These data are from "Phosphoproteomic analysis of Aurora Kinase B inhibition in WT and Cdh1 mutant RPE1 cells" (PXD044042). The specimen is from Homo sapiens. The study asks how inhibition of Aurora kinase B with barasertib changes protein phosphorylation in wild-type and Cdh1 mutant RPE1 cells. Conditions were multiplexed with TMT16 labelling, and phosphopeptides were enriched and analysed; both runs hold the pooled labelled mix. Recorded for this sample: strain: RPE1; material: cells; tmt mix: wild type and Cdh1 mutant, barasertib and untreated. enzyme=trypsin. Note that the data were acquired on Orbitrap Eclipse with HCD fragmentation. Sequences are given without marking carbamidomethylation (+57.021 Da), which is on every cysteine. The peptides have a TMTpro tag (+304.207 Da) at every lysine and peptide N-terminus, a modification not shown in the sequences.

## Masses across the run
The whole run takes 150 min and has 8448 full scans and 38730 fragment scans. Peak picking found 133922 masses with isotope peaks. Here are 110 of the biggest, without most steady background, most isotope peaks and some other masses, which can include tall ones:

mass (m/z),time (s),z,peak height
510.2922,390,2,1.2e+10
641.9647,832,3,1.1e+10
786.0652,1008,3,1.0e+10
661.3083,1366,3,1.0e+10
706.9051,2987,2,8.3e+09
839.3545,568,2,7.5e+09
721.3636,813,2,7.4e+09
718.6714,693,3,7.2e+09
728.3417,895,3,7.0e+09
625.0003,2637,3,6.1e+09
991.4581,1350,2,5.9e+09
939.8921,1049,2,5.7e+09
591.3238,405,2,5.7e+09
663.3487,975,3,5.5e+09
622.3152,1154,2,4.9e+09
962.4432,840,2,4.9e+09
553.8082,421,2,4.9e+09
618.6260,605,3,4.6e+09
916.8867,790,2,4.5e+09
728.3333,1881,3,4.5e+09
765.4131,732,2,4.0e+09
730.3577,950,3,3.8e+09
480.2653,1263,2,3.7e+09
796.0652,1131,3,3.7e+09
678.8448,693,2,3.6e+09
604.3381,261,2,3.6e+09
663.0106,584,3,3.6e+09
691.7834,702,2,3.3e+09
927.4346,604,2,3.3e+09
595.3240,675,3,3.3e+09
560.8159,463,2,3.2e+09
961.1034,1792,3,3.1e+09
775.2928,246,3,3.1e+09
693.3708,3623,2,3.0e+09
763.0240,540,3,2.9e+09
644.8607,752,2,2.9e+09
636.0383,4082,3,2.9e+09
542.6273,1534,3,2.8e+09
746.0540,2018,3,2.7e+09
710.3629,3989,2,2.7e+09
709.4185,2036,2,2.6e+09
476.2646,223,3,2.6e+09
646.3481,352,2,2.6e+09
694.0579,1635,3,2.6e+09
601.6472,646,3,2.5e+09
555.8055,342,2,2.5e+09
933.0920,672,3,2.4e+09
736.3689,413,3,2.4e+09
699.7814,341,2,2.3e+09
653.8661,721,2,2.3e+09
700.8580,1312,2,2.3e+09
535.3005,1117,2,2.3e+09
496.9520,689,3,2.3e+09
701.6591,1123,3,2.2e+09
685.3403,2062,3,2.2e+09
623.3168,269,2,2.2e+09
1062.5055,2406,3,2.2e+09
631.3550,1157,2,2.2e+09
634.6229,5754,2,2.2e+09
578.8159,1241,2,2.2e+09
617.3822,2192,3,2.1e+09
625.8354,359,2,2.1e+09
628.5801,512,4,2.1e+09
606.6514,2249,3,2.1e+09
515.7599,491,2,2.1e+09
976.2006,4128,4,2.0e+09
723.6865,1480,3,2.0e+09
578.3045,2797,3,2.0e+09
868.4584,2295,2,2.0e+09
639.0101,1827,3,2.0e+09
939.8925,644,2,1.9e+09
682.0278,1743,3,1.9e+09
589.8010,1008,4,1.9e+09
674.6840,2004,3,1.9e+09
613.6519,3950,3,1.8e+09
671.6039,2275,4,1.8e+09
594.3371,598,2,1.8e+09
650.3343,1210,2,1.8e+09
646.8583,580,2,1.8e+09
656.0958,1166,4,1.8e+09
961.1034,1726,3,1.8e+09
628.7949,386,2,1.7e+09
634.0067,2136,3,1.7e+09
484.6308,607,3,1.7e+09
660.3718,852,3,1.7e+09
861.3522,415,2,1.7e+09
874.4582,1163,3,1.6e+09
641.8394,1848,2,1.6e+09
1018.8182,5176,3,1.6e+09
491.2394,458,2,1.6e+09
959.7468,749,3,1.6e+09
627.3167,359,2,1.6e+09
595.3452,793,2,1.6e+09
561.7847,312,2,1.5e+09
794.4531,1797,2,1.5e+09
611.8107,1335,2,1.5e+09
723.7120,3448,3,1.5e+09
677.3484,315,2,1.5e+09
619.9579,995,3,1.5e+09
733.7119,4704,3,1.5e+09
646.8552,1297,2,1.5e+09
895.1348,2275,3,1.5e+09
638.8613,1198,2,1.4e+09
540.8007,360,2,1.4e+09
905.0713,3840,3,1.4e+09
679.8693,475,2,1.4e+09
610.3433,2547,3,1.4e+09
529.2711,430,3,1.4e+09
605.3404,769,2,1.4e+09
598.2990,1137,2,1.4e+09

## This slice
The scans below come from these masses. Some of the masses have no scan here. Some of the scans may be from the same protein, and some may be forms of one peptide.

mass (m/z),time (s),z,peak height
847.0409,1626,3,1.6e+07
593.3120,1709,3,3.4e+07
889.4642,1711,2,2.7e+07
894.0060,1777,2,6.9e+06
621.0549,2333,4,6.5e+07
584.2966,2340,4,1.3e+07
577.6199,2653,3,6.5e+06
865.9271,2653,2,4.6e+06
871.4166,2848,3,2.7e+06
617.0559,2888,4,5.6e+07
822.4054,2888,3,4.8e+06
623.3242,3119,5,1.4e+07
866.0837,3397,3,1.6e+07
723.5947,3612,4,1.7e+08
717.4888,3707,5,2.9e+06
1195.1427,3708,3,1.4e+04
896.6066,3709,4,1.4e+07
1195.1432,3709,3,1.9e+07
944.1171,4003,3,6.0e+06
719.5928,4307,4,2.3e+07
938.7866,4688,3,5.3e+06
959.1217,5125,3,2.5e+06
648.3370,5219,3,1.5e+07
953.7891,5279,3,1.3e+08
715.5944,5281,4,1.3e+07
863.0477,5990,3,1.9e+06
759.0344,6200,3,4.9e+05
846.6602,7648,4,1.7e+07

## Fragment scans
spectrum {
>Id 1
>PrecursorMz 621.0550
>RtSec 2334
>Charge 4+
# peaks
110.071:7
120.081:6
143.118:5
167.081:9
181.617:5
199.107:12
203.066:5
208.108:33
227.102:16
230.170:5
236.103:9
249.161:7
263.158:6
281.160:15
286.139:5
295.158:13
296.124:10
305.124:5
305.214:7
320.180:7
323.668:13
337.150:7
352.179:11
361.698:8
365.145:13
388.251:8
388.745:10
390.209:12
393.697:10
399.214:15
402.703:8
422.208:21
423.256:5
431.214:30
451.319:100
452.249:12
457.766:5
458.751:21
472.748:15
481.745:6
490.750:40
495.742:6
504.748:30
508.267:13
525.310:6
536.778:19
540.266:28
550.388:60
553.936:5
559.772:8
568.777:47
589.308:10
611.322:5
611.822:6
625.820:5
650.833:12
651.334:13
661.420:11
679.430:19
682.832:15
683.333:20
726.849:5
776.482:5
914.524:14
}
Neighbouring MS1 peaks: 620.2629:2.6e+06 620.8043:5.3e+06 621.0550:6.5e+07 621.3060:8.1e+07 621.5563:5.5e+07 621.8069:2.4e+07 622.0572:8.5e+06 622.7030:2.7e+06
ID: M(ox)HGGTGFAGIDSSS(ph)PEVK
P(correct): 90%
Protein: Poly(rC)-binding protein 1 (PCBP1, Q15365)
Fragment annotation: 451.319 y1; 550.388 y2; 568.777 b9²⁺; 504.748 b7²⁺; 431.214 b6²⁺; 540.266 b8²⁺; 422.208 b6-H2O²⁺; 683.333 b11²⁺ M+1; 679.430 y3; 227.102 int. PE; 682.832 b11²⁺; 295.158 b2²⁺; 323.668 b3²⁺; 452.249 b1; 199.107 int. PE-CO; 352.179 b4²⁺; 661.420 y3-H2O; 589.308 b2; 393.697 b5-H2O²⁺; 388.745 y4²⁺; 402.703 b5²⁺; 559.772 b9-H2O²⁺; 305.214 tag ion; 110.071 imm. H; 525.310 b2-CH4SO; 495.742 b7-H2O²⁺; 120.081 imm. F; 776.482 y4; 423.256 y5-H3PO4²⁺; 203.066 int. DS; 286.139 int. GID

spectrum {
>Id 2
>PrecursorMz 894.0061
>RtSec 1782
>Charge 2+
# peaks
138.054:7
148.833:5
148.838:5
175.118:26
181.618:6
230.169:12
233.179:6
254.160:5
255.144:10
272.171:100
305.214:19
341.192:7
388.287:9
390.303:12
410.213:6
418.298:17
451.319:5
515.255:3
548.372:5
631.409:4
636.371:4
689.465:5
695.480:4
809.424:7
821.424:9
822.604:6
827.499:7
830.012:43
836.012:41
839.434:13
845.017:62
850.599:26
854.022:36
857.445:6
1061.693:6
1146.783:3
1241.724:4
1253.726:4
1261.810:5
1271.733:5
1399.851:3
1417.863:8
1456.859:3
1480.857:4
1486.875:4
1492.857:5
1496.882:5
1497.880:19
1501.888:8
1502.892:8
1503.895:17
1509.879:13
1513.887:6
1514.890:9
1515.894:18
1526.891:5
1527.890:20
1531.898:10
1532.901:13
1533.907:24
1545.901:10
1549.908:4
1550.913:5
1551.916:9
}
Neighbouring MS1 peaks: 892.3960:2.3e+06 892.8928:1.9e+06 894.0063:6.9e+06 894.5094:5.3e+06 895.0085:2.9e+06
ID: IKPNLSSS(ph)PR
P(correct): 98%
Protein: Isoform 3 of Ligand-dependent corepressor (LCOR, Q96JN0-3)
Fragment annotation: 272.171 y2; 845.017 prec-H3PO4²⁺; 175.118 y1; 850.599 b2; 305.214 tag ion; 418.298 b1; 839.434 y8-H3PO4; 390.303 a1; 255.144 y2-NH3; 1417.863 b8-H3PO4; 341.192 y3-H3PO4; 1061.693 b4; 822.604 a2; 1271.733 y9-H3PO4; 254.160 y2-H2O; 1261.810 b6; 631.409 b6²⁺; 636.371 y9-H3PO4²⁺; 515.255 y5-H3PO4

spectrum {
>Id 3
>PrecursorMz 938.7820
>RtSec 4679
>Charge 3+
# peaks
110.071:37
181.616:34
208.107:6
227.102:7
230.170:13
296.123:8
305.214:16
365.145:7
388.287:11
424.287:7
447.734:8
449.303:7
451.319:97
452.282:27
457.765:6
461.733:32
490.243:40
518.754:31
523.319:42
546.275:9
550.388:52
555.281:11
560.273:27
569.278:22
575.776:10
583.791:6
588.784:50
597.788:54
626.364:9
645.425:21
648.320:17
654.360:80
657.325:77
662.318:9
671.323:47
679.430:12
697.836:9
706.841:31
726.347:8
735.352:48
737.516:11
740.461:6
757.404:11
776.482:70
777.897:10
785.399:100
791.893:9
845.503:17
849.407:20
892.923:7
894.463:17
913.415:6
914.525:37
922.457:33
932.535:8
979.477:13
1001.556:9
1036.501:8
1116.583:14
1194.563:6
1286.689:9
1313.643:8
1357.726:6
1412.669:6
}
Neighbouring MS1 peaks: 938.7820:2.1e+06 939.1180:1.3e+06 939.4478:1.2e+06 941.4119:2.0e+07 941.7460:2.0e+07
Against scan 1, this peptide measures about 333.13 Da heavier. Shared peaks include scan 1's y1, y2, y3 and y4. Shifted by that mass, divided by the ion's charge: scan 1's b1 to 785.399 (b4 here), b2 to 922.457 (b5 here), b2²⁺ to 461.733 (b5²⁺ here), b3²⁺ to 490.243 (b6²⁺ here), b4²⁺ to 518.754 (b7²⁺ here).
ID: FAMMHGGTGFAGIDSSS(ph)PEVK
P(correct): 85%
Could also be: something else [15%]
Protein: Poly(rC)-binding protein 1 (PCBP1, Q15365)
Fragment annotation: 785.399 b4; 451.319 y1; 654.360 b3; 776.482 y4; 597.788 b9²⁺; 550.388 y2; 588.784 b9-H2O²⁺; 735.352 b12²⁺; 671.323 b10²⁺; 523.319 b2; 490.243 b6²⁺; 110.071 imm. H; 922.457 b5; 461.733 b5²⁺; 706.841 b11²⁺; 518.754 b7²⁺; 560.273 b8-H2O²⁺; 452.282 b1; 569.278 b8²⁺; 849.407 b14²⁺; 845.503 y5-H3PO4; 894.463 a5; 305.214 tag ion; 979.477 b6; 679.430 y3; 757.404 a4; 662.318 b10-H2O²⁺; 626.364 a3; 697.836 b11-H2O²⁺; 791.893 b13²⁺; 1036.501 b7; 932.535 y6-H3PO4; 726.347 b12-H2O²⁺; 227.102 int. PE; 892.923 b15²⁺; 424.287 a1; 1194.563 b9; 1412.669 b11

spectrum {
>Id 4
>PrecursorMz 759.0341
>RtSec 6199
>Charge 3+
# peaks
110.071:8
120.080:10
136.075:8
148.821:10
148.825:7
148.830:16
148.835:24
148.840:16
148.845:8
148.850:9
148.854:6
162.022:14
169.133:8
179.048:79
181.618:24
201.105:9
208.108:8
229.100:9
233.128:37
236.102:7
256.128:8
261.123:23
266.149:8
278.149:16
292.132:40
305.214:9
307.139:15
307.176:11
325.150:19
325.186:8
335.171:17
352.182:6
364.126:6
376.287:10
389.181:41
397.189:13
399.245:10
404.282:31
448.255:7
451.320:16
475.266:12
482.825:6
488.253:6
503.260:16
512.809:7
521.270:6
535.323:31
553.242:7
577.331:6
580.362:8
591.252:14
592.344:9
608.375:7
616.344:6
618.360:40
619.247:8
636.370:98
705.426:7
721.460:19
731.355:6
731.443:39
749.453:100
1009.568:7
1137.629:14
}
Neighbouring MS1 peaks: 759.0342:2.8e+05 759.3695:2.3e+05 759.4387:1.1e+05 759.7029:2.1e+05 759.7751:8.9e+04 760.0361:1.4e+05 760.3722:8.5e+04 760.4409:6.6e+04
ID: VMTIPYQPMPASS(ph)PVIC
P(correct): 80%
Could also be: VMTIPYQPMPAS(ph)SPVIC [20%]
Protein: Poly(rC)-binding protein 1 (PCBP1, Q15365)
Fragment annotation (first sequence): 749.453 b4; 636.370 b3; 179.048 y1; 389.181 int. PYQ; 292.132 y2; 618.360 b3-H2O; 731.443 b4-H2O; 233.128 int. PY-CO; 535.323 b2; 404.282 b1; 261.123 int. PY; 721.460 a4; 1137.629 b7; 397.189 int. PMPA; 376.287 a1; 229.100 int. PM; 201.105 int. PM-CO; 305.214 tag ion; 136.075 imm. Y; 256.128 int. PAS; 619.247 int. PASS(ph)PV; 1009.568 b6; 608.375 a3; 488.253 y4; 364.126 int. S(ph)PV

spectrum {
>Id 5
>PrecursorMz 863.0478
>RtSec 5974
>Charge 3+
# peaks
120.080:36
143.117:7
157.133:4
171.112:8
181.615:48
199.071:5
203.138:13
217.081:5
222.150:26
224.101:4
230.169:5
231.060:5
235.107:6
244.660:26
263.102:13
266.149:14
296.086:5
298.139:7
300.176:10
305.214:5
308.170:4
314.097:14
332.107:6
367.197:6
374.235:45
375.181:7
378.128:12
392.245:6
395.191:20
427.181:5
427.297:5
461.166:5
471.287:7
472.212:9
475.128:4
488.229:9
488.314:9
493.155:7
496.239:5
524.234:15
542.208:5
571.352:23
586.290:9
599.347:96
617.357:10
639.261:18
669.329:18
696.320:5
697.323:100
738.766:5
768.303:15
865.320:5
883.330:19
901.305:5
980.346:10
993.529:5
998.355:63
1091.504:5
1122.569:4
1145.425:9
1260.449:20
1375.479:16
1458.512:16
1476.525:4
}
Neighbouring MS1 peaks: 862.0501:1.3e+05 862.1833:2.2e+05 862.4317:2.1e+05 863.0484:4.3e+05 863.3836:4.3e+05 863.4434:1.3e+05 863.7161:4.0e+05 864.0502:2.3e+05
ID: unassigned

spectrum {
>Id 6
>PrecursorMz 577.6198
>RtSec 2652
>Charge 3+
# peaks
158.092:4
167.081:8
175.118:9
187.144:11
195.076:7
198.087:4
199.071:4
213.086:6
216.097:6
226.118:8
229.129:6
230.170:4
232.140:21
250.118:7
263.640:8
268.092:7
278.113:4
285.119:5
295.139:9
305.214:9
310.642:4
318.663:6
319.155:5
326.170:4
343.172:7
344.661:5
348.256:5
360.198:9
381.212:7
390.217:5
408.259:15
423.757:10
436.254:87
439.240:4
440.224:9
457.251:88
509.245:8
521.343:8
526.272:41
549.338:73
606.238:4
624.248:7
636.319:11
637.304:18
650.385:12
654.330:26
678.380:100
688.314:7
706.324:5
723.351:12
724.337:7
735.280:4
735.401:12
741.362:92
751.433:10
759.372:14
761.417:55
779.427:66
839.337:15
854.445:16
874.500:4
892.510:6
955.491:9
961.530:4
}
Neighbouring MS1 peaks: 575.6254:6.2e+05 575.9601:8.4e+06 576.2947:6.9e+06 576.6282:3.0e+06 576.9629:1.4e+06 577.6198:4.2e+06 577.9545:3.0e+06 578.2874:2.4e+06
ID: MLETLSQS(ph)PQGR
P(correct): 99%
Protein: Poly(rC)-binding protein 1 (PCBP1, Q15365)
Fragment annotation: 678.380 b3; 741.362 y7-H3PO4; 457.251 y4; 436.254 b1; 549.338 b2; 779.427 b4; 761.417 b4-H2O; 526.272 y5-H3PO4; 654.330 y6-H3PO4; 232.140 y2; 854.445 y8-H3PO4; 839.337 y7; 408.259 a1; 650.385 a3; 751.433 a4; 305.214 tag ion; 360.198 y3; 440.224 y4-NH3; 175.118 y1; 955.491 y9-H3PO4; 521.343 a2; 226.118 int. PQ; 263.640 y5-H3PO4²⁺; 343.172 y3-NH3; 624.248 y5; 216.097 int. SQ; 229.129 y4²⁺; 892.510 b5; 874.500 b5-H2O; 439.240 y4-H2O; 606.238 y5-H2O; 735.280 y6-NH3; 961.530 b6-H2O; 158.092 y1-NH3; 198.087 int. SQ-H2O

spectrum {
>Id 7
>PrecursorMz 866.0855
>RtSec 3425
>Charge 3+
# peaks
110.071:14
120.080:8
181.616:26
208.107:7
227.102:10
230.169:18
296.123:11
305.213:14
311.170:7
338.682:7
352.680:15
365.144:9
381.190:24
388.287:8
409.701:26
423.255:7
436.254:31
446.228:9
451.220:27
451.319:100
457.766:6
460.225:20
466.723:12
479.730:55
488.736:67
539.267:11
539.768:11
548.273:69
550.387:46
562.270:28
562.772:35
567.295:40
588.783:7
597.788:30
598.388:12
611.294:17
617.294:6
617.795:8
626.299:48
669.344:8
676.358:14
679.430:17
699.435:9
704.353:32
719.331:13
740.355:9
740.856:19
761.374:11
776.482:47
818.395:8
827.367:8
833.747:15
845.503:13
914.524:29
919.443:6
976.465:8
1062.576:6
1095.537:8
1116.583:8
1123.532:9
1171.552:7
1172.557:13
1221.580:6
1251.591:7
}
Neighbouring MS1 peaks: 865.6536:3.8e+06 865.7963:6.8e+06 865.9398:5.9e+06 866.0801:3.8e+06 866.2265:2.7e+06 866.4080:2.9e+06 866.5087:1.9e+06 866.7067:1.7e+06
Compared with scan 3, the neutral mass is about 218.09 Da lighter. The peaks in common include scan 3's y1, y2, y3 and y4. Moved by the same mass, divided by the ion's charge: that scan's b5 to 704.353 (b3 here), b5²⁺ to 352.680 (b3²⁺ here), b6 to 761.374 (b4 here), b6²⁺ to 381.190 (b4²⁺ here), b7 to 818.395 (b5 here).
ID: MMHGGTGFAGIDSSS(ph)PEVK
P(correct): 95%
Protein: Poly(rC)-binding protein 1 (PCBP1, Q15365)
Fragment annotation: 451.319 y1; 488.736 b7²⁺; 479.730 b7-H2O²⁺; 626.299 b10²⁺; 776.482 y4; 550.387 y2; 567.295 b2; 562.772 b8²⁺ M+1; 704.353 b3; 436.254 b1; 597.788 b9²⁺; 562.270 b8²⁺; 451.220 b6-H2O²⁺; 409.701 b5²⁺; 381.190 b4²⁺; 460.225 b6²⁺; 679.430 y3; 352.680 b3²⁺; 110.071 imm. H; 305.213 tag ion; 676.358 a3; 845.503 y5-H3PO4; 761.374 b4; 227.102 int. PE; 740.355 b12²⁺; 1123.532 b8; 976.465 b7; 818.395 b5; 617.795 b10-H2O²⁺ M+1; 120.080 imm. F; 1095.537 a8; 1251.591 b10; 423.255 y5-H3PO4²⁺; 588.783 b9-H2O²⁺; 617.294 b10-H2O²⁺; 919.443 b6

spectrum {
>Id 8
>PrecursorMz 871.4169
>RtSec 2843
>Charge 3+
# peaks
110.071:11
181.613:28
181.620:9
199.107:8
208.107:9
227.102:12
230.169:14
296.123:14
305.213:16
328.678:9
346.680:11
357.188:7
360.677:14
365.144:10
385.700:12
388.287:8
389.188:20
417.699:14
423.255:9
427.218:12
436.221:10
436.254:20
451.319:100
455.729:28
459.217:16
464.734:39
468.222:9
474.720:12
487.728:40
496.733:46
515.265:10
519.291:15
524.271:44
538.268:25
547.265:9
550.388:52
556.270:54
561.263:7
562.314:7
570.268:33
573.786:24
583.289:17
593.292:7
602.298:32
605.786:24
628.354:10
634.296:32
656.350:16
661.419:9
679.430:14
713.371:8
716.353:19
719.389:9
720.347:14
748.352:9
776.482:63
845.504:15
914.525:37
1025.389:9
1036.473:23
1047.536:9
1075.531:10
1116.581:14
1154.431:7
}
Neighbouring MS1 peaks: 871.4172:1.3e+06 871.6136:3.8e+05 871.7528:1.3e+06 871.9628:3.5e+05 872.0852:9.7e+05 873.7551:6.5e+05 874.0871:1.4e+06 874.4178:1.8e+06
Compared with scan 7, the neutral mass is about 15.99 Da heavier. Recurring here: scan 7's b1, y1, y2, y3 and y4. Moved by the same mass, divided by the ion's charge: scan 7's b2 to 583.289, b3 to 720.347, b3²⁺ to 360.677, b4²⁺ to 389.188, b5²⁺ to 417.699.
ID: MM(ox)HGGTGFAGIDSSS(ph)PEVK
P(correct): 95%
Protein: Poly(rC)-binding protein 1 (PCBP1, Q15365)
Fragment annotation: 451.319 y1; 776.482 y4; 550.388 y2; 496.733 b7²⁺; 487.728 b7-H2O²⁺; 570.268 b8²⁺; 634.296 b10²⁺; 605.786 b9²⁺; 436.254 b1; 389.188 b4²⁺; 583.289 b2; 656.350 b3-CH4SO; 459.217 b6-H2O²⁺; 305.213 tag ion; 519.291 b2-CH4SO; 845.504 y5-H3PO4; 679.430 y3; 360.677 b3²⁺; 720.347 b3; 417.699 b5²⁺; 227.102 int. PE; 110.071 imm. H; 1075.531 b8-CH4SO; 748.352 b12²⁺; 423.255 y5-H3PO4²⁺; 468.222 b6²⁺; 661.419 y3-H2O; 713.371 b4-CH4SO; 199.107 int. PE-CO; 561.263 b8-H2O²⁺

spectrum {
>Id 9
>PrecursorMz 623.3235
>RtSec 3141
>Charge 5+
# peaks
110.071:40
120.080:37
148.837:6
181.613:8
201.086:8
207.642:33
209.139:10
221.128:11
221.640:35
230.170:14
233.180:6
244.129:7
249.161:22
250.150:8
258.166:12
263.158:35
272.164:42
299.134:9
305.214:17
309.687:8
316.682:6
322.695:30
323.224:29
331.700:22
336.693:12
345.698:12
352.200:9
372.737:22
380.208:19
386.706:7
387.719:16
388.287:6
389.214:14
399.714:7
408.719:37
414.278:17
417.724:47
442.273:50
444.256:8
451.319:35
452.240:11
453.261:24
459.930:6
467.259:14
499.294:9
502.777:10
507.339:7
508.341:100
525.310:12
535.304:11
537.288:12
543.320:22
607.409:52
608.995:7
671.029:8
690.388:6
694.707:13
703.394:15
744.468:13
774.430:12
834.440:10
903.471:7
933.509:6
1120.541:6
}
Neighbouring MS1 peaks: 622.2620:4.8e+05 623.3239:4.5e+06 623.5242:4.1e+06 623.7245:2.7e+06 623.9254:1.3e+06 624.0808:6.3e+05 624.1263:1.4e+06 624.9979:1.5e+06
ID: no reliable match

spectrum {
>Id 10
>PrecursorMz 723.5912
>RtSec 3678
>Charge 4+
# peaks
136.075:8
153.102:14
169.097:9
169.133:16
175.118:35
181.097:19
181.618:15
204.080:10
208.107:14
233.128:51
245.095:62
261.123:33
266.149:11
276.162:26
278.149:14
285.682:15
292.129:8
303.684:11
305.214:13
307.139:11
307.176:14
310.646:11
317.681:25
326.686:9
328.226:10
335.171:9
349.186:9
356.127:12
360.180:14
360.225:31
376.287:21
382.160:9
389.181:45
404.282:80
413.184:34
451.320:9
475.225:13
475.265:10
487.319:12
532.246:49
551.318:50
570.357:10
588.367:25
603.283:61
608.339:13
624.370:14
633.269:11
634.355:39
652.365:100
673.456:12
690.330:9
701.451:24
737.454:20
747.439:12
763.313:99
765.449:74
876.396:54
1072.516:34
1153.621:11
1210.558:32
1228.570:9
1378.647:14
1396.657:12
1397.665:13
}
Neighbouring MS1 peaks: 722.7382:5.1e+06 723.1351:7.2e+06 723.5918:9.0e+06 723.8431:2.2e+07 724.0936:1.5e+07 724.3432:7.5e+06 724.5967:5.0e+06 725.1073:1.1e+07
ID: VM(ox)TIPYQPM(ox)PASS(ph)PVICAGGQDR
P(correct): 75%
Could also be: VM(ox)TIPYQPM(ox)PAS(ph)SPVICAGGQDR [20%]
Protein: Poly(rC)-binding protein 1 (PCBP1, Q15365)
Fragment annotation (first sequence): 652.365 b3; 763.313 y7; 404.282 b1; 765.449 b4; 245.095 int. PM(ox); 603.283 y6; 876.396 y8; 233.128 int. PY-CO; 551.318 b2; 532.246 y5; 389.181 int. PYQ; 634.355 b3-H2O; 175.118 y1; 1072.516 y10; 413.184 int. PM(ox)PA; 261.123 int. PY; 588.367 b3-CH4SO; 701.451 b4-CH4SO; 376.287 a1; 737.454 a4; 624.370 a3; 475.225 y4; 305.214 tag ion; 1397.665 y14-H3PO4 M+1; 747.439 b4-H2O; 1396.657 y14-H3PO4; 487.319 b2-CH4SO; 1153.621 b7; 633.269 int. PYQPM(ox); 1228.570 y12-H3PO4; 169.097 int. PA; 382.160 y7²⁺; 292.129 int. YQ; 136.075 imm. Y

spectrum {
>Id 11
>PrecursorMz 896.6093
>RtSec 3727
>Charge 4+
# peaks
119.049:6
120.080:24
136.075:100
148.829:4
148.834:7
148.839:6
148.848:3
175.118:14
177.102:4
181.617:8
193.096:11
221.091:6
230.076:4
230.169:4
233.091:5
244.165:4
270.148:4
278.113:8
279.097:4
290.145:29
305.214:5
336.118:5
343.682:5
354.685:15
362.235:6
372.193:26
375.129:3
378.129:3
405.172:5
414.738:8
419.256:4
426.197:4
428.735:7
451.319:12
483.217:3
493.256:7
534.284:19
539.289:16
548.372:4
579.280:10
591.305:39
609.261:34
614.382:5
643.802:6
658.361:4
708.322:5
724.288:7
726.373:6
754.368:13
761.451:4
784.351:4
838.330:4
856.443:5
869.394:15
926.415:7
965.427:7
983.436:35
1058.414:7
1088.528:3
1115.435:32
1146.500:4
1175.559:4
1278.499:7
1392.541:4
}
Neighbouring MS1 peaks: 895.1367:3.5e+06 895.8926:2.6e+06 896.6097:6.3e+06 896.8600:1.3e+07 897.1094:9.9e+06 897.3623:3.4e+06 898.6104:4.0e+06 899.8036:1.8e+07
ID: GGDGYDGGYGGFDDYGGYNNYGYGNDGFDDR
P(correct): 99%
Protein: Heterogeneous nuclear ribonucleoprotein H3 (HNRNPH3, P31942)
Fragment annotation: 136.075 imm. Y; 591.305 b4; 983.436 b8; 609.261 y5; 1115.435 y10; 290.145 y2; 120.080 imm. F; 534.284 b3; 869.394 b6; 175.118 y1; 754.368 b5; 193.096 int. GY-CO; 278.113 int. YN; 1278.499 y11; 926.415 b7; 724.288 y6; 965.427 b8-H2O; 1058.414 y9; 726.373 a5; 221.091 int. GY; 362.235 b1; 305.214 tag ion; 336.118 int. DGY; 405.172 y3; 279.097 int. YD; 1146.500 b9; 838.330 y7; 1392.541 y12; 419.256 b2; 230.076 int. ND; 378.129 int. FDD

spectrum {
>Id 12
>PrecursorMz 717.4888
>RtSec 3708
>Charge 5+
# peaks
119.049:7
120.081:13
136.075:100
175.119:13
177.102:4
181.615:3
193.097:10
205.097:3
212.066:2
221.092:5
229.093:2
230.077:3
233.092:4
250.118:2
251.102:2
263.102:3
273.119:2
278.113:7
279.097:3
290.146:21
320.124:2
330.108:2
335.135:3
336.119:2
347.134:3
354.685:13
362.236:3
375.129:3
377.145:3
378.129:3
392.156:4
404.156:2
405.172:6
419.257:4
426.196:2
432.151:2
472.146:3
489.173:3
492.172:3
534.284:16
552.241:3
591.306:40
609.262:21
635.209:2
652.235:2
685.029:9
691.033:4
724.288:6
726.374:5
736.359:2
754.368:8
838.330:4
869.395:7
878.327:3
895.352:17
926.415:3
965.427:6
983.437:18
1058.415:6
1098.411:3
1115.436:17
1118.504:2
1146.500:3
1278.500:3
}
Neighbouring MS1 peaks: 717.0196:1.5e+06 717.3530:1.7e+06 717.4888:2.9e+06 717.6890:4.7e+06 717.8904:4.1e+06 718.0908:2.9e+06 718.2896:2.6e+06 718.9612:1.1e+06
The same neutral mass as scan 11, at another charge and at about the same time. Shared peaks include scan 11's y2, y3, y5, y6, y7, y9, y10 and y11.
ID: GGDGYDGGYGGFDDYGGYNNYGYGNDGFDDR
P(correct): 99%
Protein: Heterogeneous nuclear ribonucleoprotein H3 (HNRNPH3, P31942)
Fragment annotation: 136.075 imm. Y; 591.306 b4; 290.146 y2; 609.262 y5; 983.437 b8; 1115.436 y10; 895.352 y8; 534.284 b3; 120.081 imm. F; 175.119 y1; 193.097 int. GY-CO; 754.368 b5; 278.113 int. YN; 869.395 b6; 405.172 y3; 1058.415 y9; 965.427 b8-H2O; 724.288 y6; 221.092 int. GY; 726.374 a5; 419.257 b2; 177.102 int. GF-CO; 392.156 int. YNN; 838.330 y7; 878.327 y8-NH3; 552.241 y4; 926.415 b7; 230.077 int. ND; 362.236 b1; 263.102 int. FD; 279.097 int. YD; 1098.411 y10-NH3; 1146.500 b9; 1278.500 y11; 377.145 int. GGFD; 205.097 int. GF; 335.135 int. GYN; 378.129 int. FDD; 229.093 int. NN; 250.118 int. YN-CO; 251.102 int. YD-CO; 336.119 int. DGY; 320.124 int. GFD; 273.119 y2-NH3; 1118.504 a9; 736.359 b5-H2O

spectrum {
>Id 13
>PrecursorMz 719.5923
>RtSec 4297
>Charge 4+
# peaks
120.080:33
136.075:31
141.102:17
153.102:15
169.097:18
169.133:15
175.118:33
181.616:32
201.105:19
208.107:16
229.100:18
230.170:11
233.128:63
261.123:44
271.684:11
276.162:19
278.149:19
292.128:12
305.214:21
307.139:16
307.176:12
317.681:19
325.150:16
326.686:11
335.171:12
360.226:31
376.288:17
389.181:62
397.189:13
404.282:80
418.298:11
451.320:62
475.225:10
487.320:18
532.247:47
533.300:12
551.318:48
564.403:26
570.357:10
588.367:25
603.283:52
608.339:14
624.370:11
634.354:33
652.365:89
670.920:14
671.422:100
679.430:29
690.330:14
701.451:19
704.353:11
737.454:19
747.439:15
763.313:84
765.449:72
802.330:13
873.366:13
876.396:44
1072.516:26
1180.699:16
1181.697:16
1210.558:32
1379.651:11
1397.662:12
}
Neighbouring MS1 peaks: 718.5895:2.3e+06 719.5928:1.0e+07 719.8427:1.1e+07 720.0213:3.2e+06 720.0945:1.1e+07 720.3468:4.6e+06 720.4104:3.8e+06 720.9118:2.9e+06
ID: VM(ox)TIPYQPMPASS(ph)PVICAGGQDR
P(correct): 55%
Could also be: VM(ox)TIPY(ph)QPMPASSPVICAGGQDR [25%]; VM(ox)TIPYQPMPAS(ph)SPVICAGGQDR [15%]
Protein: Poly(rC)-binding protein 1 (PCBP1, Q15365)
Fragment annotation (first sequence): 652.365 b3; 763.313 y7; 404.282 b1; 765.449 b4; 389.181 int. PYQ; 603.283 y6; 551.318 b2; 532.247 y5; 876.396 y8; 175.118 y1; 634.354 b3-H2O; 136.075 imm. Y; 1072.516 y10; 588.367 b3-CH4SO; 305.214 tag ion; 737.454 a4; 701.451 b4-CH4SO; 487.320 b2-CH4SO; 376.288 a1; 747.439 b4-H2O; 397.189 int. PMPA; 624.370 a3; 475.225 y4

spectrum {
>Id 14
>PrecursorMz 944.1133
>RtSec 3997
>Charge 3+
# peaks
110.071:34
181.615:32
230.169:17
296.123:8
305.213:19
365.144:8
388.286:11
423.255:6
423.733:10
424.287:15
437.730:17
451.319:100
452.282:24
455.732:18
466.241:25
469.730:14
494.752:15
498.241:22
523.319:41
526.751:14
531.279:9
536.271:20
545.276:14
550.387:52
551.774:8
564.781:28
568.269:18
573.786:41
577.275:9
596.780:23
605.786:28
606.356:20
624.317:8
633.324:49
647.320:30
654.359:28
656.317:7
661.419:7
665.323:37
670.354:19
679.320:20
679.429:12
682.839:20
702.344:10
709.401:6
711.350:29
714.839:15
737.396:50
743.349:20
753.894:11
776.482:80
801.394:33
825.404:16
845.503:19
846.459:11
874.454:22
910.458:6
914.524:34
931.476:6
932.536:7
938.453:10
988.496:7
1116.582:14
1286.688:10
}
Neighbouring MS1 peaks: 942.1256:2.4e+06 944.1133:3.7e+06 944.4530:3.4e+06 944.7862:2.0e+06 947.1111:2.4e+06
Against scan 3, the neutral mass is about 15.99 Da heavier. Recurring here: scan 3's b1, b2, b3, y1, y2, y3 and y4. Moved by the same mass, divided by the ion's charge: that scan's b4 to 801.394, b5 to 938.453, b5²⁺ to 469.730, b6²⁺ to 498.241, b7²⁺ to 526.751.
ID: FAMM(ox)HGGTGFAGIDSSS(ph)PEVK
P(correct): 85%
Could also be: something else [15%]
Protein: Poly(rC)-binding protein 1 (PCBP1, Q15365)
Fragment annotation: 451.319 y1; 776.482 y4; 550.387 y2; 737.396 b4-CH4SO; 523.319 b2; 110.071 imm. H; 801.394 b4; 605.786 b9²⁺; 654.359 b3; 452.282 b1; 596.780 b9-H2O²⁺; 498.241 b6²⁺; 874.454 b5-CH4SO; 679.320 b10²⁺; 743.349 b12²⁺; 845.503 y5-H3PO4; 305.213 tag ion; 568.269 b8-H2O²⁺; 424.287 a1; 714.839 b11²⁺; 469.730 b5²⁺; 526.751 b7²⁺; 679.429 y3; 938.453 b5; 577.275 b8²⁺; 988.496 b7-CH4SO; 661.419 y3-H2O; 932.536 y6-H3PO4; 931.476 b6-CH4SO; 910.458 a5; 423.255 y5-H3PO4²⁺

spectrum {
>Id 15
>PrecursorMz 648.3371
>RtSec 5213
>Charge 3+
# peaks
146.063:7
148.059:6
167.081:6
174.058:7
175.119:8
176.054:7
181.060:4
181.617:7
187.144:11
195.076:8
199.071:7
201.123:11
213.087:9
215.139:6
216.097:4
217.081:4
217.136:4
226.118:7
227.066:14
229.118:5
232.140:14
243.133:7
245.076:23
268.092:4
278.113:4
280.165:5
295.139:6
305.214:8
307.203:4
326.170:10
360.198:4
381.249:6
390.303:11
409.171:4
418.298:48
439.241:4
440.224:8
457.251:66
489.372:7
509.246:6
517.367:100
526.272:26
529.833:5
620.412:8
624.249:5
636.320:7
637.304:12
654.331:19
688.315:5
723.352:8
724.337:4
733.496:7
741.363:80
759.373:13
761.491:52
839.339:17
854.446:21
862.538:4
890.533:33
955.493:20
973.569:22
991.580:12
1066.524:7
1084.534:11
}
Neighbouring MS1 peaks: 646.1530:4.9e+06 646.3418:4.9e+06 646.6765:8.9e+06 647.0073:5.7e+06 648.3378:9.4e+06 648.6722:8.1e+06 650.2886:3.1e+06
Compared with scan 6, the neutral mass is about 212.15 Da heavier. Recurring here: that scan's y1, y2, y3, y4, y5 and y7. Shifted by that mass: scan 6's b2 to 761.491 (b4 here), b3 to 890.533 (b5 here), b4 to 991.580 (b6 here).
ID: LVMLETLSQS(ph)PQGR
P(correct): 99%
Protein: Poly(rC)-binding protein 1 (PCBP1, Q15365)
Fragment annotation: 517.367 b2; 741.363 y7-H3PO4; 457.251 y4; 761.491 b4; 418.298 b1; 890.533 b5; 526.272 y5-H3PO4; 973.569 b6-H2O; 854.446 y8-H3PO4; 955.493 y9-H3PO4; 654.331 y6-H3PO4; 839.339 y7; 232.140 y2; 991.580 b6; 390.303 a1; 187.144 int. TL-CO; 1084.534 y10-H3PO4; 201.123 int. LS; 440.224 y4-NH3; 305.214 tag ion; 620.412 a3; 175.119 y1; 733.496 a4; 243.133 int. LE; 489.372 a2; 226.118 int. PQ; 215.139 int. TL; 624.249 y5; 360.198 y3; 216.097 int. SQ; 439.241 y4-H2O; 862.538 a5

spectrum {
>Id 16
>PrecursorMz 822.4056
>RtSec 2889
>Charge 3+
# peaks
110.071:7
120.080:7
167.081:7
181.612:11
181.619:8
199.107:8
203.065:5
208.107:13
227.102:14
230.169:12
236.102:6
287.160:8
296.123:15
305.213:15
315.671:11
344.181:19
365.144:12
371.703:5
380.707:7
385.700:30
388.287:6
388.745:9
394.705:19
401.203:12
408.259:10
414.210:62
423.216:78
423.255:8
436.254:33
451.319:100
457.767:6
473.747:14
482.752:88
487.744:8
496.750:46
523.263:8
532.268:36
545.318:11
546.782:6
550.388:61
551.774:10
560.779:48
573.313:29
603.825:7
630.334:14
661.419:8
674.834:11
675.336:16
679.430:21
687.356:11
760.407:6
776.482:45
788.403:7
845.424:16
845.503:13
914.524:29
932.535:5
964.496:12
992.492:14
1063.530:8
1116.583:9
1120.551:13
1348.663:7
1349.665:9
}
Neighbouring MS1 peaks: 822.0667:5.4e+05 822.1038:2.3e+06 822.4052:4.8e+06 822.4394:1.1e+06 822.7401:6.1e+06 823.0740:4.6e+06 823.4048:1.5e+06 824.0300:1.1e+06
Relative to scan 1, the neutral mass is about 16.00 Da lighter. Recurring here: scan 1's y1, y2, y3, y4 and y4²⁺. Moved by the same mass, divided by the ion's charge: scan 1's b1 to 436.254, b2 to 573.313, b2²⁺ to 287.160, b3²⁺ to 315.671, b4²⁺ to 344.181.
ID: MHGGTGFAGIDSSS(ph)PEVK
P(correct): 98%
Protein: Poly(rC)-binding protein 1 (PCBP1, Q15365)
Fragment annotation: 451.319 y1; 423.216 b6²⁺; 414.210 b6-H2O²⁺; 550.388 y2; 560.779 b9²⁺; 496.750 b7²⁺; 776.482 y4; 532.268 b8²⁺; 436.254 b1; 385.700 b5-H2O²⁺; 573.313 b2; 679.430 y3; 344.181 b4²⁺; 394.705 b5²⁺; 845.424 b6; 675.336 b11²⁺ M+1; 305.213 tag ion; 227.102 int. PE; 992.492 b7; 630.334 b3; 1120.551 b9; 845.503 y5-H3PO4; 964.496 a7; 315.671 b3²⁺; 674.834 b11²⁺; 545.318 a2; 687.356 b4; 408.259 a1; 551.774 b9-H2O²⁺; 1349.665 b11 M+1; 388.745 y4²⁺; 423.255 y5-H3PO4²⁺; 287.160 b2²⁺; 487.744 b7-H2O²⁺; 661.419 y3-H2O; 523.263 b8-H2O²⁺; 1063.530 b8; 199.107 int. PE-CO; 788.403 b5; 120.080 imm. F; 1348.663 b11; 110.071 imm. H; 760.407 a5; 203.065 int. DS; 932.535 y6-H3PO4

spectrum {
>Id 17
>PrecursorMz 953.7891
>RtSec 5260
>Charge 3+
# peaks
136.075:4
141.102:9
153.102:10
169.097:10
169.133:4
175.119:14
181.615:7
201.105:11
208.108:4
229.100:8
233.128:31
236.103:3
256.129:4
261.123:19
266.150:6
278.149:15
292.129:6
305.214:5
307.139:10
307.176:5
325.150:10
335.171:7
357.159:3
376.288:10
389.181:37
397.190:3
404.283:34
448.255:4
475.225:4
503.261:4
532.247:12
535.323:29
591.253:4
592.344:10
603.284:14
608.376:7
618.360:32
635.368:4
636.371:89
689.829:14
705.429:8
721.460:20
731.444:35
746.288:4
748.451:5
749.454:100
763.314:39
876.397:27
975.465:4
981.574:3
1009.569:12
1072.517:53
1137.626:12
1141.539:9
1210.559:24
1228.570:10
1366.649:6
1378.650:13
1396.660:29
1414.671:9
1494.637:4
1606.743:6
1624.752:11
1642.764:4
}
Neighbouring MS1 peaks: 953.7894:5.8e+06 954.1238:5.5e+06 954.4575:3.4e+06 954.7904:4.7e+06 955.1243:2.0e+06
ID: VMTIPYQPMPASS(ph)PVICAGGQDR
P(correct): 95%
Protein: Poly(rC)-binding protein 1 (PCBP1, Q15365)
Fragment annotation: 749.454 b4; 636.371 b3; 1072.517 y10; 763.314 y7; 389.181 int. PYQ; 731.444 b4-H2O; 404.283 b1; 618.360 b3-H2O; 233.128 int. PY-CO; 1396.660 y14-H3PO4; 535.323 b2; 876.397 y8; 721.460 a4; 261.123 int. PY; 175.119 y1; 603.284 y6; 532.247 y5; 1137.626 b7; 1009.569 b6; 1624.752 y16-H3PO4; 201.105 int. PM-CO; 376.288 a1; 1228.570 y12-H3PO4; 169.097 int. PA; 1141.539 y11-H3PO4; 141.102 int. PA-CO; 229.100 int. PM; 608.376 a3; 292.129 int. YQ; 305.214 tag ion; 746.288 y7-NH3; 975.465 y9; 256.129 int. PAS; 1494.637 y14; 136.075 imm. Y; 475.225 y4; 357.159 int. QPM; 981.574 a6; 397.190 int. PMPA

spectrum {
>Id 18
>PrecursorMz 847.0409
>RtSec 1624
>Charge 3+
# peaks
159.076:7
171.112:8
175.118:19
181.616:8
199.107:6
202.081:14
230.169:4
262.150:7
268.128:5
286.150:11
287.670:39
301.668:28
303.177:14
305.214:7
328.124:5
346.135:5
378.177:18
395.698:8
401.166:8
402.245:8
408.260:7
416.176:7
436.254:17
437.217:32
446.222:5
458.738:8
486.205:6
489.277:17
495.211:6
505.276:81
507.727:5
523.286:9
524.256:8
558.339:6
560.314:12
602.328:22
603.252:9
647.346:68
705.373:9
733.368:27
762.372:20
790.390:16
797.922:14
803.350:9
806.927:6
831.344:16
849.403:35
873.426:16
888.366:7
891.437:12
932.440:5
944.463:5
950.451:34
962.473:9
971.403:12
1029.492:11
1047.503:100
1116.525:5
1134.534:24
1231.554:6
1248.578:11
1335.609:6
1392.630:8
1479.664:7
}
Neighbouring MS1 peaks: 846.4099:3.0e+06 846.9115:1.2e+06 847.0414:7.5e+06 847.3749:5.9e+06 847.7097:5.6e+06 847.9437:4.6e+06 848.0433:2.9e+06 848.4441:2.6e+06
ID: MS(ph)PMGTASGSNSPTSDSASVQR
P(correct): 99%
Protein: AN1-type zinc finger protein 5 (ZFAND5, O76080)
Fragment annotation: 1047.503 y10; 505.276 b2-H3PO4; 647.346 y6; 849.403 y8; 950.451 y9; 733.368 b4-H3PO4; 1134.534 y11; 602.328 b3-H3PO4; 762.372 y7; 175.118 y1; 489.277 y4; 436.254 b1; 831.344 b4; 790.390 b5-H3PO4; 303.177 y2; 202.081 int. SN; 560.314 y5; 891.437 b6-H3PO4; 971.403 b6-H2O; 1029.492 y10-H2O; 1248.578 y12; 286.150 y2-NH3; 603.252 b2; 962.473 b7-H3PO4; 803.350 a4; 1392.630 y14; 401.166 int. PTSD; 171.112 int. PT-CO; 402.245 y3; 524.256 y10²⁺; 1479.664 y15; 305.214 tag ion; 159.076 int. GT; 888.366 b5; 408.260 a1; 1335.609 y13; 199.107 int. PT; 1231.554 y12-NH3; 1116.525 y11-H2O; 346.135 int. SGSN; 932.440 y9-H2O

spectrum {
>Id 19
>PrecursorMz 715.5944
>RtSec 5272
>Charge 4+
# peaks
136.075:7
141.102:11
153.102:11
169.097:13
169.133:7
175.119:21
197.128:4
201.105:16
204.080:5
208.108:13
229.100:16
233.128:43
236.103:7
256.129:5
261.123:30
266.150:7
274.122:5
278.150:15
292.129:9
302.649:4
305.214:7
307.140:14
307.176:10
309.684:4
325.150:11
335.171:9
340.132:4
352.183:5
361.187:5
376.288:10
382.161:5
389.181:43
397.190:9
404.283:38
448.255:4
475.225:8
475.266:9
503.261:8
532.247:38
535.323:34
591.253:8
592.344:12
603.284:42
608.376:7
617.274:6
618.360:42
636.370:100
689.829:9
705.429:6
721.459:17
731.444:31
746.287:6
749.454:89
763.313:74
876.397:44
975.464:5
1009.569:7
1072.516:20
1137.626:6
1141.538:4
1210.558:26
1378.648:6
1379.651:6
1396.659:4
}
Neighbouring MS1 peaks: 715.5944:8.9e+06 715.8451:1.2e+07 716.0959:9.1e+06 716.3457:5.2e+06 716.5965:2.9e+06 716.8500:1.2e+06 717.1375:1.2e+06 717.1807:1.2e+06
Same neutral mass as scan 17, in a different charge state and at about the same time. Recurring here: scan 17's y1, y4, y5, y6, y7, y8, y9 and y10.
ID: VMTIPYQPMPASS(ph)PVICAGGQDR
P(correct): 90%
Could also be: VMTIPYQPMPAS(ph)SPVICAGGQDR [10%]
Protein: Poly(rC)-binding protein 1 (PCBP1, Q15365)
Fragment annotation (first sequence): 636.370 b3; 749.454 b4; 763.313 y7; 876.397 y8; 389.181 int. PYQ; 233.128 int. PY-CO; 603.284 y6; 618.360 b3-H2O; 404.283 b1; 532.247 y5; 535.323 b2; 731.444 b4-H2O; 261.123 int. PY; 175.119 y1; 1072.516 y10; 721.459 a4; 229.100 int. PM; 201.105 int. PM-CO; 169.097 int. PA; 141.102 int. PA-CO; 376.288 a1; 397.190 int. PMPA; 292.129 int. YQ; 475.225 y4; 608.376 a3; 1009.569 b6; 305.214 tag ion; 136.075 imm. Y; 169.133 int. PV-CO; 1137.626 b7; 617.274 int. PYQPM; 746.287 y7-NH3; 975.464 y9; 382.161 y7²⁺; 274.122 int. IC; 256.129 int. PAS; 1396.659 y14-H3PO4; 1141.538 y11-H3PO4; 197.128 int. PV

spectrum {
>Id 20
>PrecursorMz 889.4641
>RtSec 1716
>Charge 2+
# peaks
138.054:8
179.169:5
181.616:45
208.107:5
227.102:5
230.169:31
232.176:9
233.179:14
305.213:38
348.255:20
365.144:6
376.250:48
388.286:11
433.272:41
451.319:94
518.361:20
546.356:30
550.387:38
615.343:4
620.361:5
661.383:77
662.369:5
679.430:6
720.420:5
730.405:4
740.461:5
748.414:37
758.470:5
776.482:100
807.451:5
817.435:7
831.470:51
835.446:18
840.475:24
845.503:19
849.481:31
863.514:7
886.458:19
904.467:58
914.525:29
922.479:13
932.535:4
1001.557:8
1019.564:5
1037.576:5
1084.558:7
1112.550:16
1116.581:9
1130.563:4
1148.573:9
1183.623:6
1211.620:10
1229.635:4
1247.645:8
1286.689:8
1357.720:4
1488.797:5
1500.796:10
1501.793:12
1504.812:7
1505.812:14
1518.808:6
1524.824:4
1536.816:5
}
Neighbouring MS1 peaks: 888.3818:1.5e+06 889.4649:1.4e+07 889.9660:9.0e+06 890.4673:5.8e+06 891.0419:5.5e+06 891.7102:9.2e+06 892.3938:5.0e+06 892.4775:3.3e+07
Relative to scan 16, this peptide measures about 687.28 Da lighter. The peaks in common include scan 16's y1, y2, y3 and y4. Shifted by that mass: scan 16's b8 to 376.250 (b1 here), b9 to 433.272 (b2 here), b11 to 661.383 (b4 here).
ID: AGIDSSS(ph)PEVK
P(correct): 95%
Protein: Poly(rC)-binding protein 1 (PCBP1, Q15365)
Fragment annotation: 776.482 y4; 451.319 y1; 661.383 b4; 904.467 b7-H3PO4; 376.250 b1; 433.272 b2; 305.213 tag ion; 550.387 y2; 748.414 b5; 546.356 b3; 840.475 prec-H3PO4²⁺; 518.361 a3; 348.255 a1; 845.503 y5-H3PO4; 835.446 b6; 817.435 b6-H2O; 679.430 y3; 227.102 int. PE; 1019.564 y7-H3PO4; 807.451 a6; 758.470 y4-H2O; 720.420 a5; 932.535 y6-H3PO4; 1130.563 b9-H3PO4; 730.405 b5-H2O; 1229.635 b10-H3PO4

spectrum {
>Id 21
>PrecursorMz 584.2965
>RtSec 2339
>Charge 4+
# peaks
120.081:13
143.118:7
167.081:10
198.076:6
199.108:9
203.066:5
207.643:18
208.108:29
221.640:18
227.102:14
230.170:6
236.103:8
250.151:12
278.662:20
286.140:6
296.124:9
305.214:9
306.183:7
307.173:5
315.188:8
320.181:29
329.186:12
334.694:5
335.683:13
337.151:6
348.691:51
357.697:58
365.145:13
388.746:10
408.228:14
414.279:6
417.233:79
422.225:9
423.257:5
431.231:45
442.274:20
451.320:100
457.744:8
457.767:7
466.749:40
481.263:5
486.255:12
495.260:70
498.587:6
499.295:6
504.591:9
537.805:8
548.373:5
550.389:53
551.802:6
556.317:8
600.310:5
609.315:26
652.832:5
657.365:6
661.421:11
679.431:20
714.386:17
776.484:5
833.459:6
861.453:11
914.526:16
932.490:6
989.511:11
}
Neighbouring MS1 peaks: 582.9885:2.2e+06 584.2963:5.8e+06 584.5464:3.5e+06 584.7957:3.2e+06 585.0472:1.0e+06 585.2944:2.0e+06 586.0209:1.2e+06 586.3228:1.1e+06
Against scan 16, the neutral mass is about 131.04 Da lighter. The peaks in common include that scan's y1, y2, y3, y4 and y4²⁺. Shifted by that mass, divided by the ion's charge: scan 16's b2 to 442.274 (b1 here), b2²⁺ to 221.640 (b1²⁺ here), b3 to 499.295 (b2 here), b3²⁺ to 250.151 (b2²⁺ here), b4 to 556.317 (b3 here).
ID: HGGTGFAGIDSSS(ph)PEVK
P(correct): 95%
Protein: Poly(rC)-binding protein 1 (PCBP1, Q15365)
Fragment annotation: 451.320 y1; 495.260 b8²⁺; 357.697 b5²⁺; 550.389 y2; 348.691 b5-H2O²⁺; 431.231 b6²⁺; 466.749 b7²⁺; 320.181 b4-H2O²⁺; 609.315 b10²⁺; 278.662 b3²⁺; 442.274 b1; 679.431 y3; 221.640 b1²⁺; 714.386 b5; 227.102 int. PE; 120.081 imm. F; 329.186 b4²⁺; 250.151 b2²⁺; 486.255 b8-H2O²⁺; 989.511 b8; 861.453 b6; 661.421 y3-H2O; 388.746 y4²⁺; 199.108 int. PE-CO; 422.225 b6-H2O²⁺; 305.214 tag ion; 556.317 b3; 457.744 b7-H2O²⁺; 833.459 a6; 551.802 b9²⁺; 657.365 b4; 414.279 a1; 932.490 b7; 286.140 int. GID; 499.295 b2; 652.832 b11²⁺; 203.066 int. DS; 776.484 y4; 423.257 y5-H3PO4²⁺; 600.310 b10-H2O²⁺

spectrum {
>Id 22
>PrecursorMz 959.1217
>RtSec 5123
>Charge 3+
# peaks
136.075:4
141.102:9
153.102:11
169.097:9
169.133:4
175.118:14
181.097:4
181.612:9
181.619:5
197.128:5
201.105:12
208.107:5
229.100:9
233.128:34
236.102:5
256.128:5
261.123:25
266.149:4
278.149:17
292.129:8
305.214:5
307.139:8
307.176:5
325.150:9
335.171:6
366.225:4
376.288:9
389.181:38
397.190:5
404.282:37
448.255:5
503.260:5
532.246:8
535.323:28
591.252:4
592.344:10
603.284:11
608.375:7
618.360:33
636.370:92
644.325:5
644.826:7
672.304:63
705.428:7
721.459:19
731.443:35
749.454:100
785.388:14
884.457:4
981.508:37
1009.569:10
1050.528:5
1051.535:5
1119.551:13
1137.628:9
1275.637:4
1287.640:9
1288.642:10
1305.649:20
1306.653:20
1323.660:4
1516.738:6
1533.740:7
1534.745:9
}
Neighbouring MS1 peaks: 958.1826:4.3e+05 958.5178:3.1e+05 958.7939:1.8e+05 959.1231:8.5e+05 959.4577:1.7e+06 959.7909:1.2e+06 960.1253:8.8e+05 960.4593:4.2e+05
Relative to scan 19, this peptide measures about 15.99 Da heavier. Shared peaks include scan 19's b2, b3, b4, b6, b7, y1, y5 and y6.
ID: VMTIPYQPM(ox)PASS(ph)PVICAGGQDR
P(correct): 75%
Could also be: VMTIPYQPM(ox)PAS(ph)SPVICAGGQDR [10%]
Protein: Poly(rC)-binding protein 1 (PCBP1, Q15365)
Fragment annotation (first sequence): 749.454 b4; 636.370 b3; 389.181 int. PYQ; 404.282 b1; 731.443 b4-H2O; 233.128 int. PY-CO; 618.360 b3-H2O; 535.323 b2; 261.123 int. PY; 721.459 a4; 175.118 y1; 603.284 y6; 1009.569 b6; 1137.628 b7; 376.288 a1; 169.097 int. PA; 141.102 int. PA-CO; 532.246 y5; 292.129 int. YQ; 608.375 a3; 305.214 tag ion; 256.128 int. PAS; 197.128 int. PV; 136.075 imm. Y; 169.133 int. PV-CO

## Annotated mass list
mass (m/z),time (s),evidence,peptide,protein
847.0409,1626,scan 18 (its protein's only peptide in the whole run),MS(ph)PMGTASGSNSPTSDSASVQR,ZFAND5 (rests on one peptide)
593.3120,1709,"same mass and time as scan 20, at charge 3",AGIDSSS(ph)PEVK,PCBP1
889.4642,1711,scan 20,AGIDSSS(ph)PEVK,PCBP1
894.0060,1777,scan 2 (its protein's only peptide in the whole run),IKPNLSSS(ph)PR,LCOR (rests on one peptide)
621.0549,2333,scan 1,M(ox)HGGTGFAGIDSSS(ph)PEVK,PCBP1
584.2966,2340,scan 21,HGGTGFAGIDSSS(ph)PEVK,PCBP1
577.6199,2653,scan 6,MLETLSQS(ph)PQGR,PCBP1
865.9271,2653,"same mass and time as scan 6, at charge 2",MLETLSQS(ph)PQGR,PCBP1
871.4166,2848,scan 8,MM(ox)HGGTGFAGIDSSS(ph)PEVK,PCBP1
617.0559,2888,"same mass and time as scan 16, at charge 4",MHGGTGFAGIDSSS(ph)PEVK,PCBP1
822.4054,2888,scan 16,MHGGTGFAGIDSSS(ph)PEVK,PCBP1
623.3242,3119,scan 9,no label,-
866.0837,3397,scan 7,MMHGGTGFAGIDSSS(ph)PEVK,PCBP1
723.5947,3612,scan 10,VM(ox)TIPYQPM(ox)PASS(ph)PVICAGGQDR (site uncertain),PCBP1
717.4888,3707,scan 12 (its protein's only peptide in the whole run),GGDGYDGGYGGFDDYGGYNNYGYGNDGFDDR,HNRNPH3 (rests on one peptide)
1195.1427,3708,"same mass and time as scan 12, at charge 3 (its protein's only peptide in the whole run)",GGDGYDGGYGGFDDYGGYNNYGYGNDGFDDR,HNRNPH3 (rests on one peptide)
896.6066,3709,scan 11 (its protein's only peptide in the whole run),GGDGYDGGYGGFDDYGGYNNYGYGNDGFDDR,HNRNPH3 (rests on one peptide)
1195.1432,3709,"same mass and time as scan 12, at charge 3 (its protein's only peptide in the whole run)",GGDGYDGGYGGFDDYGGYNNYGYGNDGFDDR,HNRNPH3 (rests on one peptide)
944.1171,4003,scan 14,FAMM(ox)HGGTGFAGIDSSS(ph)PEVK,PCBP1
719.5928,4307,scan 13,VM(ox)TIPYQPMPASS(ph)PVICAGGQDR (site uncertain),PCBP1
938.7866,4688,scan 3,FAMMHGGTGFAGIDSSS(ph)PEVK,PCBP1
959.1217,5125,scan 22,VMTIPYQPM(ox)PASS(ph)PVICAGGQDR (site uncertain),PCBP1
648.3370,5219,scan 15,LVMLETLSQS(ph)PQGR,PCBP1
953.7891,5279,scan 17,VMTIPYQPMPASS(ph)PVICAGGQDR,PCBP1
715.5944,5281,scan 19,VMTIPYQPMPASS(ph)PVICAGGQDR (site uncertain),PCBP1
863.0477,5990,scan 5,no label,-
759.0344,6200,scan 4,VMTIPYQPMPASS(ph)PVIC (site uncertain),PCBP1
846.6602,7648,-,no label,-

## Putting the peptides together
- Scans 1, 3, 4, 6, 7, 8, 10, 13, 14, 15, 16, 17, 19, 20, 21 and 22: 9 peptides of Poly(rC)-binding protein 1 (PCBP1, Q15365). These scans cover residues 164-200 and 248-268 of its 356 residues.